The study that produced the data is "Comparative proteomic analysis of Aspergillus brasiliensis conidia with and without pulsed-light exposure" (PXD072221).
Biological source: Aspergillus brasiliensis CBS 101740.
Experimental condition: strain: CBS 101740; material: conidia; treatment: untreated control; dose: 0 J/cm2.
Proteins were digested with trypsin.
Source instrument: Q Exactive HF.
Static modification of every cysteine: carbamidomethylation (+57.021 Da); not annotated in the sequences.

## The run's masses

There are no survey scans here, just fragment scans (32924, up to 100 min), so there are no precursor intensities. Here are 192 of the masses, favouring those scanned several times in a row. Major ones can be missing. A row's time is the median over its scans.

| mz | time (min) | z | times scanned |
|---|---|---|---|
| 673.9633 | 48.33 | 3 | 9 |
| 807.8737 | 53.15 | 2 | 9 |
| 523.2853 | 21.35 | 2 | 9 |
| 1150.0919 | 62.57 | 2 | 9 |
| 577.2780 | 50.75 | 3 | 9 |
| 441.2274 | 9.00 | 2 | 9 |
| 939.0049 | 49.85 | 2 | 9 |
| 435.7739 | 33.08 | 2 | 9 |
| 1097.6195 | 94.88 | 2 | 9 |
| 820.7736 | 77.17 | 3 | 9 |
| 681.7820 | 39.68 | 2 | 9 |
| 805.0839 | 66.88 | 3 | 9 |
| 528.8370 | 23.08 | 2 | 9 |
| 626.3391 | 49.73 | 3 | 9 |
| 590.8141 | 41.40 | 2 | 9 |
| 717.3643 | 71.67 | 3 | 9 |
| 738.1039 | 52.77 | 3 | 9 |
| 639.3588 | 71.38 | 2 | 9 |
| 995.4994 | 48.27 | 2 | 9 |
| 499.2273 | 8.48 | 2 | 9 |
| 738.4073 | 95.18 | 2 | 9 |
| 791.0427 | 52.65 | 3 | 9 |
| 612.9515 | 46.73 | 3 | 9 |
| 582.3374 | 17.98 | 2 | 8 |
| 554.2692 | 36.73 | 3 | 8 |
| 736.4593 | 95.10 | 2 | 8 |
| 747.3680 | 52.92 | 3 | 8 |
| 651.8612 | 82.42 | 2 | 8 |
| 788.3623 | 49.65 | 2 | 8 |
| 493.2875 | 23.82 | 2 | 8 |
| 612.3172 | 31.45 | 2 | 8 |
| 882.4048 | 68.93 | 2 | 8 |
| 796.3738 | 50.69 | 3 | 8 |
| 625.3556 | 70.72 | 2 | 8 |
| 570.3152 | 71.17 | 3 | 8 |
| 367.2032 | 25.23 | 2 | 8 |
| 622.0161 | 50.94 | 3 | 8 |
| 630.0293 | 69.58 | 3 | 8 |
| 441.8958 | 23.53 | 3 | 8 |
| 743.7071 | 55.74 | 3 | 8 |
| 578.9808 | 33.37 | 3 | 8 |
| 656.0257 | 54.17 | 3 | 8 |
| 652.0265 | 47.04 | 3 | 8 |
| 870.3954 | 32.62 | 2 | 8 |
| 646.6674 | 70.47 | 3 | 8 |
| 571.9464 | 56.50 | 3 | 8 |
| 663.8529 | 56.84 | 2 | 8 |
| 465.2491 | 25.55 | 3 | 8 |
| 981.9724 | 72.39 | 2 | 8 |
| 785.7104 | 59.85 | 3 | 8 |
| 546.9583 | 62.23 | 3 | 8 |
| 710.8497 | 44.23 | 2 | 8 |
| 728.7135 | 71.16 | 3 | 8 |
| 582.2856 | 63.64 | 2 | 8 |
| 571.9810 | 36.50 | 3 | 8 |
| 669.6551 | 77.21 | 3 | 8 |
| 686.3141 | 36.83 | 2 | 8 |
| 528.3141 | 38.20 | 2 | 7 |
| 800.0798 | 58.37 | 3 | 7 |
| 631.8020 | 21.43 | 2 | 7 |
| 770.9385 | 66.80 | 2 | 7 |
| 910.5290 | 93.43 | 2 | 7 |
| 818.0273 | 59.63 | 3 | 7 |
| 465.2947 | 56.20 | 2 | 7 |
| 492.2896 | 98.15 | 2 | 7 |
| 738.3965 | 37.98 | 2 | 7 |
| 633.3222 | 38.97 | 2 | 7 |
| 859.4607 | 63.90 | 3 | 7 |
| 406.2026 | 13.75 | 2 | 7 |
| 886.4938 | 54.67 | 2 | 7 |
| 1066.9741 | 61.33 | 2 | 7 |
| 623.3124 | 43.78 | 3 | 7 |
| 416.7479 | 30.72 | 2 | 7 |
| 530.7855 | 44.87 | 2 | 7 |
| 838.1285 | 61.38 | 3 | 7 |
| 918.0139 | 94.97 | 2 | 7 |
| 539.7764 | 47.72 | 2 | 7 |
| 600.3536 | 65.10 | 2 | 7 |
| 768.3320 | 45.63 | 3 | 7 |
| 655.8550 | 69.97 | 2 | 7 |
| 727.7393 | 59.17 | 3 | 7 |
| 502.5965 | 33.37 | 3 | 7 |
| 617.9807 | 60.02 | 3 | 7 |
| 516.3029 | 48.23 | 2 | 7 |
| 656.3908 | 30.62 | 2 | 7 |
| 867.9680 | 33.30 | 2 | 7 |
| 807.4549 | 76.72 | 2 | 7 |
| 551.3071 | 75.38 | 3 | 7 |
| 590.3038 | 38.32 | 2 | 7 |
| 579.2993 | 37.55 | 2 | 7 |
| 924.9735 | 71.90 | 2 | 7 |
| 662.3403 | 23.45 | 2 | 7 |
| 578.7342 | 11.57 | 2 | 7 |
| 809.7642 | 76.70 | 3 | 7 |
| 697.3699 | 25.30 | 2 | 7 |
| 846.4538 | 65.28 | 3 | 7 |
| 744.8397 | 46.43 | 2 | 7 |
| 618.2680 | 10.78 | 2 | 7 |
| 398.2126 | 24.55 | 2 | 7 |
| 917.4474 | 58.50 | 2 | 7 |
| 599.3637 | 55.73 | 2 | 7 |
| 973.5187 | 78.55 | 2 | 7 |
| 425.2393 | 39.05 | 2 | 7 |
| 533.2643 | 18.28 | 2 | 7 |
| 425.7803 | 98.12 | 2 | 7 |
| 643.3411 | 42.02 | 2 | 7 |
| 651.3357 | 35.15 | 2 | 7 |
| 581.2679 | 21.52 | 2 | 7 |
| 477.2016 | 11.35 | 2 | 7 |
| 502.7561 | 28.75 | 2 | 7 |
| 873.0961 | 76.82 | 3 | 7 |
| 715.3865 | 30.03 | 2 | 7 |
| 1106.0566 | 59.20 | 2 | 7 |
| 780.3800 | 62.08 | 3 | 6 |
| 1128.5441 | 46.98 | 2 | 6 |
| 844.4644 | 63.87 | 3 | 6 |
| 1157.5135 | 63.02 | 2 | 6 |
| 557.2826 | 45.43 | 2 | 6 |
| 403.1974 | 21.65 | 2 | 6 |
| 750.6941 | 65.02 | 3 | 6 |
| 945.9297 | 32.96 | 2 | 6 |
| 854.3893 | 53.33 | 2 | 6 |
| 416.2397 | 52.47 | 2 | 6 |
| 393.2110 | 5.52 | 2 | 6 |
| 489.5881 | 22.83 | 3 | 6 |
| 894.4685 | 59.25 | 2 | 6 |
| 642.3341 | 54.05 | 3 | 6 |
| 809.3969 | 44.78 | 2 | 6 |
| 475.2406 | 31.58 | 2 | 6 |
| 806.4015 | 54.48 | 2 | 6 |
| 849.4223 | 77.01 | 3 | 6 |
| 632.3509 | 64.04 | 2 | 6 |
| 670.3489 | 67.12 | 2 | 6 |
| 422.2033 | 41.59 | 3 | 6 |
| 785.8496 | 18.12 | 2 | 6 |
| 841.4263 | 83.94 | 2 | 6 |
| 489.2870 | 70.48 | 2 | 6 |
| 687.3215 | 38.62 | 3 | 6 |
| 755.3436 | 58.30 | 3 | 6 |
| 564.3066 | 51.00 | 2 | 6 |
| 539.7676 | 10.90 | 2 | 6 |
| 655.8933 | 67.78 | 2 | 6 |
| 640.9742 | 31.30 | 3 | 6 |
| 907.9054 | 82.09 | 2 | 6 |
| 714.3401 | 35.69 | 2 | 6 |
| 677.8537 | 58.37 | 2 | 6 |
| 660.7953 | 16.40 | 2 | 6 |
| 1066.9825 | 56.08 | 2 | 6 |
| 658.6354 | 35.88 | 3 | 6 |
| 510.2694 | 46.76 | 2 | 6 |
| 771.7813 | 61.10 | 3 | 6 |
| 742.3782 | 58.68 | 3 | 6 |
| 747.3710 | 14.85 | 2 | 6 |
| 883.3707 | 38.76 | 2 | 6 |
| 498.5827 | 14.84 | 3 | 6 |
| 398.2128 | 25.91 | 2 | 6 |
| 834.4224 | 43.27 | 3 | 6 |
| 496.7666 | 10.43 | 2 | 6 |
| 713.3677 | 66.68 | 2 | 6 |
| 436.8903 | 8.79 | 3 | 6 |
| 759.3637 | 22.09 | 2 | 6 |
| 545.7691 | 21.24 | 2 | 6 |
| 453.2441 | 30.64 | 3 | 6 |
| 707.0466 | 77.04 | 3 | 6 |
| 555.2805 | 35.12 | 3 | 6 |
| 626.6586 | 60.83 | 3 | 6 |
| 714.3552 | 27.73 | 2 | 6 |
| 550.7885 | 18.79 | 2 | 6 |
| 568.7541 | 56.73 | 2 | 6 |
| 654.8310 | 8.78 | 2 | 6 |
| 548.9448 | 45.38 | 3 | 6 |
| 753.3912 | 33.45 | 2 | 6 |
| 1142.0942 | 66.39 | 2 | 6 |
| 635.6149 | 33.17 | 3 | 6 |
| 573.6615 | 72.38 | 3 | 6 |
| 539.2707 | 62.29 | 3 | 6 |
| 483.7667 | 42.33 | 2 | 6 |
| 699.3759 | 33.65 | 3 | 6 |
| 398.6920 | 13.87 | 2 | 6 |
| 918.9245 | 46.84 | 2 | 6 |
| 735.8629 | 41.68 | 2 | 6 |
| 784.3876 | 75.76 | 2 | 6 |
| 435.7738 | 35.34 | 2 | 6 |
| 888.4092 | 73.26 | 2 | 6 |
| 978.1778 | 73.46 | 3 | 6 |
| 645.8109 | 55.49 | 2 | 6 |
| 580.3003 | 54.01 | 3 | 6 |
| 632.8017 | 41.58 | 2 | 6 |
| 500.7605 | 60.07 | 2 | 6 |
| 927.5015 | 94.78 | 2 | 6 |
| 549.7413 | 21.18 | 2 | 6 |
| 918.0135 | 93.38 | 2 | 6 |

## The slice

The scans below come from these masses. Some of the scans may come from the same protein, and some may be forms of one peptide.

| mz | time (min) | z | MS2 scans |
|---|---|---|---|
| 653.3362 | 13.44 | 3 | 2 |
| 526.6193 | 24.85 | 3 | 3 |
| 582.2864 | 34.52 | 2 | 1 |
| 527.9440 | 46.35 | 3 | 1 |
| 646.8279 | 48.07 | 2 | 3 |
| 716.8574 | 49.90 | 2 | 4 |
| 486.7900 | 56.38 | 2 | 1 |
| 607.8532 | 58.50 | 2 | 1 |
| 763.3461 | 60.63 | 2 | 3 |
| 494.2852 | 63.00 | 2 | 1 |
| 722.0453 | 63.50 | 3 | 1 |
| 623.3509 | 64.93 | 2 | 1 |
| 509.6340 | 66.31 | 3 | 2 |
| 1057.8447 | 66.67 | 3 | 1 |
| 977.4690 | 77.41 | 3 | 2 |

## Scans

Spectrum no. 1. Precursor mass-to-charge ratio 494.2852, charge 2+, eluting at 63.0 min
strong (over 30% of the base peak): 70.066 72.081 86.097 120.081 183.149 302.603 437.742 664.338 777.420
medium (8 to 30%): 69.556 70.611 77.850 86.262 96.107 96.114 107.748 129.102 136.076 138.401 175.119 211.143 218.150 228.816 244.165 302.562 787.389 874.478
Identified fragments: 70.066 is Imm-P; 72.081 is Imm-V; 86.097 is Imm-L/I; 120.081 is Imm-F; 175.119 is y1; 183.149 is a2; 211.143 is b2; 437.742 is y7^2+; 664.338 is y5; 777.420 is y6; 874.478 is y7
Sequences that fit: {"IPLQVFDR": 0.75, "none of these": 0.25}

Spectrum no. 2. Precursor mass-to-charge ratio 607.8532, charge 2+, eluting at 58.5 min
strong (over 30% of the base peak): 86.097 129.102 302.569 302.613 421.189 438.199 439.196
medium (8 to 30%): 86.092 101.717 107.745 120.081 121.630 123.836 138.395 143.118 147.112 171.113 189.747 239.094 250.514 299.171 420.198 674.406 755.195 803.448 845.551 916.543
Identified fragments: 86.097 is Imm-L/I; 129.102 is y1-H2O; 143.118 is a2; 147.112 is y1; 171.113 is b2; 299.171 is b4; 674.406 is y6; 803.448 is y7; 916.543 is y8
Sequences that fit: {"LGGALEDSLLVK": 0.90}

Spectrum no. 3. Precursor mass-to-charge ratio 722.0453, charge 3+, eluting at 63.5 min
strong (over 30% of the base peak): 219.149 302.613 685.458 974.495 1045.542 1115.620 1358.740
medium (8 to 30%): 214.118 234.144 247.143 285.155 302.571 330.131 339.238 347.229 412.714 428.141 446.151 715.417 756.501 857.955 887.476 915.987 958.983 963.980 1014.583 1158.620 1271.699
Identified fragments: no ion series assigned
Sequences that fit: no confident match
Seems to contain ions of: AAAALASGDWQLIR (2+, m/z 721.89): 214.118 is b3; 285.155 is b4; 887.476 is y7; 1045.542 is y9; 1158.620 is y10

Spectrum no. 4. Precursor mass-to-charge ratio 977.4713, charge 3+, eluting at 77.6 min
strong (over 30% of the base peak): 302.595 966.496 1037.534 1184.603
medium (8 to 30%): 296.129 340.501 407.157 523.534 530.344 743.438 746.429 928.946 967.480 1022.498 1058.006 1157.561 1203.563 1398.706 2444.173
Identified fragments: 530.344 is y4; 746.429 is y6; 928.946 is y17^2+; 966.496 is y8; 1037.534 is y9; 1157.561 is y21^2+; 1184.603 is y10
Sequences that fit: {"EPECVSLAWSADGQTLFAGYTDNKIR as its M+2 isotope": 0.85, "none of these": 0.15}

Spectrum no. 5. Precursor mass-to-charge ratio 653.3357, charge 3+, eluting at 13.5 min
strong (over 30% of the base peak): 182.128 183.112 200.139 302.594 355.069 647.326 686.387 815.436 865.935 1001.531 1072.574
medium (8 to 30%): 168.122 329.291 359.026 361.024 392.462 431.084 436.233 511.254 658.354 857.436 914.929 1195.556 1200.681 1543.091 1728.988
Identified fragments: 200.139 is a2; 511.254 is b5-H2O; 647.326 is parent-H2O^3+; 686.387 is y6; 815.436 is y7; 857.436 is y16-NH3^2+; 865.935 is y16^2+; 1001.531 is y9; 1072.574 is y10; 1200.681 is y11
Sequences that fit: {"QVSVDDNKASVENTARPK": 0.90}

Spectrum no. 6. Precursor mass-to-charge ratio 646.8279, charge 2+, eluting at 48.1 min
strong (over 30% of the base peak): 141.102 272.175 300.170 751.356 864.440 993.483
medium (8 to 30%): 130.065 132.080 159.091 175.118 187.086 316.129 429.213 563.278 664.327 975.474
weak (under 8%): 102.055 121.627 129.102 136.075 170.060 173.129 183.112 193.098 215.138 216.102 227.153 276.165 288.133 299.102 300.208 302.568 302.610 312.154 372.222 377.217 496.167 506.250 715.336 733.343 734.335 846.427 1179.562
Identified fragments: 102.055 is Imm-E; 159.091 is Imm-W; 175.118 is y1; 272.175 is a2; 276.165 is y2; 288.133 is WE-CO internal; 300.170 is b2; 316.129 is WE internal; 377.217 is y3; 429.213 is b3; 563.278 is y5; 664.327 is y6; 733.343 is y7-H2O; 734.335 is y7-NH3; 751.356 is y7; 846.427 is y8-H2O; 864.440 is y8; 975.474 is y9-H2O; 993.483 is y9; 1179.562 is y10
Sequences that fit: {"LWELSTGETTR": 0.99}

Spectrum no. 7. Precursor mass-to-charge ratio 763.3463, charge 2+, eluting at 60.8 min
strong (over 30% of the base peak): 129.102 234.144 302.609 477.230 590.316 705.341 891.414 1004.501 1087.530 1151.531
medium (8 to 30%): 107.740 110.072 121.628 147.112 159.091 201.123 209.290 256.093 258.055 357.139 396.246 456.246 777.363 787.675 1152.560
Identified fragments: 129.102 is y1-H2O; 147.112 is y1; 159.091 is Imm-W; 234.144 is y2; 256.093 is b3-H2O; 357.139 is b4-H2O; 477.230 is y4; 590.316 is y5; 705.341 is y6; 891.414 is y7; 1004.501 is y8; 1151.531 is y9
Sequences that fit: {"DGTTM[+15.9949]LWDLNESK": 0.99}

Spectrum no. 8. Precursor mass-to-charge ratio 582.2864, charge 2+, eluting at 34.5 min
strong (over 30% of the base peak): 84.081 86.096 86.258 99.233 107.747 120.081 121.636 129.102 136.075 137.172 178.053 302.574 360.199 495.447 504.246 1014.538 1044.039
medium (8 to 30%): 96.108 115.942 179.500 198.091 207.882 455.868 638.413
Identified fragments: no ion series assigned
Sequences that fit: none found

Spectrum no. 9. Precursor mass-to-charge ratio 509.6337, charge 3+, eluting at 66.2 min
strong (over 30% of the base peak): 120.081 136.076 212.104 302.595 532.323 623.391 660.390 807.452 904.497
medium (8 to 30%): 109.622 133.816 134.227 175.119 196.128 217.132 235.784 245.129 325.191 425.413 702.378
Identified fragments: 120.081 is Imm-F; 175.119 is y1; 212.104 is PN internal; 217.132 is PF-CO internal; 245.129 is PF internal; 532.323 is y4; 623.391 is b6; 660.390 is y5; 807.452 is y6; 904.497 is y7
Sequences that fit: {"KAVPNIPFQMLLR": 0.90}

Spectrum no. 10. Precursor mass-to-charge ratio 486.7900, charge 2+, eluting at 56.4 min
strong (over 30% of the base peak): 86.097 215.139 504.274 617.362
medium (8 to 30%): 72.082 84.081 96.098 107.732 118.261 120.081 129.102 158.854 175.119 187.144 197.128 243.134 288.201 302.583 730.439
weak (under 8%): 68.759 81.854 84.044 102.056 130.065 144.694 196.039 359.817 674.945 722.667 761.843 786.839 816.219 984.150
Identified fragments: 84.044 is Imm-E-H2O; 86.097 is Imm-L/I; 102.056 is a1; 175.119 is y1; 215.139 is a2; 243.134 is b2; 288.201 is y2; 504.274 is y4; 617.362 is y5; 730.439 is y6
Sequences that fit: {"ELILSELR": 0.98}

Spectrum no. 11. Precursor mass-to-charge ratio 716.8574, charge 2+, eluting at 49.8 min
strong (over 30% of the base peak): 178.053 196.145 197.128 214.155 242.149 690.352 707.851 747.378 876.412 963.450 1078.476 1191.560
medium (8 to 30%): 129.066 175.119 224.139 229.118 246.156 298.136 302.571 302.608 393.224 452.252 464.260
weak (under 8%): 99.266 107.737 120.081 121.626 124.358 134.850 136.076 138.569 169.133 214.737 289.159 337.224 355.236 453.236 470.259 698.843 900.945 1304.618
Identified fragments: 120.081 is Imm-F; 175.119 is y1; 214.155 is a2; 224.139 is b2-H2O; 229.118 is LD internal; 242.149 is b2; 246.156 is y2; 298.136 is PEA internal; 337.224 is b3-H2O; 355.236 is b3; 393.224 is y3; 452.252 is b4-H2O; 453.236 is b4-NH3; 464.260 is y4; 470.259 is b4; 690.352 is y6; 707.851 is parent-H2O^2+; 747.378 is y7; 876.412 is y8; 963.450 is y9; 1078.476 is y10; 1191.560 is y11
Sequences that fit: {"QILDSEGPEAFAR": 0.99}

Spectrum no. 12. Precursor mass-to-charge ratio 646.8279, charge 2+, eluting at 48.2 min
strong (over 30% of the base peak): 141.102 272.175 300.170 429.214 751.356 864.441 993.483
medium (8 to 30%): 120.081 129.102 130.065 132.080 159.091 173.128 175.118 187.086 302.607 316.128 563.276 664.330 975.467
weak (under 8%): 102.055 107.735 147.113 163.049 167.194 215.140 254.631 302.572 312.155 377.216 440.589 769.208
Same precursor as scan 6 and at about the same time. Recurring here: scan 6's b3, y1, y3, y5, y6, y7, y8 and y9.
Identified fragments: 102.055 is Imm-E; 159.091 is Imm-W; 175.118 is y1; 272.175 is a2; 300.170 is b2; 316.128 is WE internal; 377.216 is y3; 429.214 is b3; 563.276 is y5; 664.330 is y6; 751.356 is y7; 864.441 is y8; 975.467 is y9-H2O; 993.483 is y9
Sequences that fit: {"LWELSTGETTR": 0.99}

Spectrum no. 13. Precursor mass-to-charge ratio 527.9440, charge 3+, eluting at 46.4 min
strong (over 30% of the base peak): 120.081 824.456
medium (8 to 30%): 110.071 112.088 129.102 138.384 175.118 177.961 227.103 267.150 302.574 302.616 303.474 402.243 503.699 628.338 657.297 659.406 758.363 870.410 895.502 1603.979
Identified fragments: 110.071 is Imm-H; 112.088 is Imm-R-NH3; 120.081 is Imm-F; 175.118 is y1; 227.103 is PE internal; 267.150 is a2; 402.243 is y4; 628.338 is y6; 758.363 is b7; 824.456 is y8; 895.502 is y9
Sequences that fit: {"FFGPTHAPVPEIGGR": 0.90}

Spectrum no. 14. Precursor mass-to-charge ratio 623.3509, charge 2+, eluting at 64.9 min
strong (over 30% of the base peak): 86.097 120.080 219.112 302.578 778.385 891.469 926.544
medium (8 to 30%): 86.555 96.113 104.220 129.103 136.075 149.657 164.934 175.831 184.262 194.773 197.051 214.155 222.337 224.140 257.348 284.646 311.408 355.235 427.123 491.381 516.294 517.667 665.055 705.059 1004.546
Identified fragments: 86.097 is Imm-L/I; 120.080 is Imm-F; 214.155 is a2; 224.140 is b2-H2O; 355.235 is b3; 516.294 is y4; 778.385 is y6; 891.469 is y7; 1004.546 is y8
Sequences that fit: {"QLLLFDNNIR": 0.90}

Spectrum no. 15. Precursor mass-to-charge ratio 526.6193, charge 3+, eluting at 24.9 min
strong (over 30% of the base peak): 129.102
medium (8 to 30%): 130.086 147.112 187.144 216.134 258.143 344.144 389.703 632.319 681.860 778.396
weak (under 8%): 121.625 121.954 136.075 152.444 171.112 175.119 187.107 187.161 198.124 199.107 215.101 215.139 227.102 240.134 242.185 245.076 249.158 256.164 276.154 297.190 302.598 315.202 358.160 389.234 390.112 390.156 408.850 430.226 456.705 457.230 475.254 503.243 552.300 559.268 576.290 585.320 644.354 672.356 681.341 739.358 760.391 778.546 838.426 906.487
Identified fragments: 129.102 is y1-H2O; 130.086 is y1-NH3; 136.075 is Imm-Y; 147.112 is y1; 187.107 is VD-CO internal; 198.124 is b2-H2O; 199.107 is b2-NH3; 215.101 is VD internal; 216.134 is b2; 227.102 is PE internal; 242.185 is LK internal; 245.076 is DE internal; 258.143 is y2-H2O; 276.154 is y2; 297.190 is b3-H2O; 315.202 is b3; 344.144 is VDE internal; 358.160 is DEL internal; 389.234 is y3; 389.703 is y6^2+; 430.226 is b4; 457.230 is VDEL internal; 552.300 is y4; 559.268 is b5; 632.319 is y10^2+; 644.354 is a6; 672.356 is b6; 681.341 is y5; 681.860 is y11^2+; 760.391 is y6-H2O; 778.396 is y6; 906.487 is y7
Sequences that fit: {"SKVDELKPEYIEK": 0.99}

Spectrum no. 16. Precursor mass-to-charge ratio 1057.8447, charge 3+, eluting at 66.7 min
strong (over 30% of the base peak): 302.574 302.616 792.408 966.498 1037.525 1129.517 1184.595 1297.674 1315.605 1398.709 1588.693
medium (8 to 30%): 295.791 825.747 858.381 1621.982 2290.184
Identified fragments: 792.408 is y14^2+; 858.381 is b7; 966.498 is y8; 1037.525 is y9; 1129.517 is b10; 1184.595 is y10; 1297.674 is y11; 1315.605 is b11; 1398.709 is y12; 1588.693 is b14
Sequences that fit: {"SREPECVSLAWSADGQTLFAGYTDNKIR": 0.90}

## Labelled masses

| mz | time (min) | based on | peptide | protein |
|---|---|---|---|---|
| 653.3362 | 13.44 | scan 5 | QVSVDDNKASVENTARPK | Pyruvate carboxylase (A0A1L9UI34) |
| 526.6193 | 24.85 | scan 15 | SKVDELKPEYIEK | Uncharacterized protein (A0A1L9USF9) |
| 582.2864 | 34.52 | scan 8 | not assigned | - |
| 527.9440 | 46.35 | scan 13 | FFGPTHAPVPEIGGR | Uncharacterized protein (A0A1L9UDM2) |
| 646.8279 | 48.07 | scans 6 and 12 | LWELSTGETTR | Uncharacterized protein (A0A1L9USF9) |
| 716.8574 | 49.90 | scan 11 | QILDSEGPEAFAR | Pyruvate carboxylase (A0A1L9UI34) |
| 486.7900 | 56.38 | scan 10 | ELILSELR | CCR4-Not complex 3'-5'-exoribonuclease subunit Ccr4 (A0A1L9USP2) |
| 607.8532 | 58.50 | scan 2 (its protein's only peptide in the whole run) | LGGALEDSLLVK | T-complex protein 1 subunit epsilon (A0A1L9V1G1) (rests on one peptide) |
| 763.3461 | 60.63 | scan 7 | DGTTM[+15.9949]LWDLNESK | Uncharacterized protein (A0A1L9USF9) |
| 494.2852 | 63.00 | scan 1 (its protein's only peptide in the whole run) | IPLQVFDR (uncertain) | RRM domain-containing protein (A0A1L9UK15), if the peptide is right (rests on one peptide) |
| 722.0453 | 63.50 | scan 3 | not assigned | - |
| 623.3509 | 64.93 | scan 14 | QLLLFDNNIR | CCR4-Not complex 3'-5'-exoribonuclease subunit Ccr4 (A0A1L9USP2) |
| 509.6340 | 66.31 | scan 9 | KAVPNIPFQMLLR | Pyruvate carboxylase (A0A1L9UI34) |
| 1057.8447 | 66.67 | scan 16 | SREPECVSLAWSADGQTLFAGYTDNKIR | Uncharacterized protein (A0A1L9USF9) |
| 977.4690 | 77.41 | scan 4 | EPECVSLAWSADGQTLFAGYTDNKIR as its M+2 isotope | Uncharacterized protein (A0A1L9USF9) |

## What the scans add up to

- Scans 4, 6, 7, 12, 15 and 16: 5 peptides of Uncharacterized protein (ASPBRDRAFT_39823, A0A1L9USF9). These scans cover residues 89-99, 213-225, 265-277 and 281-308 of its 316 residues.
- Scans 5, 9 and 11: 3 peptides of Pyruvate carboxylase (ASPBRDRAFT_127560, A0A1L9UI34). These scans cover residues 558-570, 647-659 and 1098-1115 of its 1192 residues.
- Scans 10 and 14: 2 peptides of CCR4-Not complex 3'-5'-exoribonuclease subunit Ccr4 (ASPBRDRAFT_459230, A0A1L9USP2). These scans cover residues 298-307 and 414-421 of its 749 residues.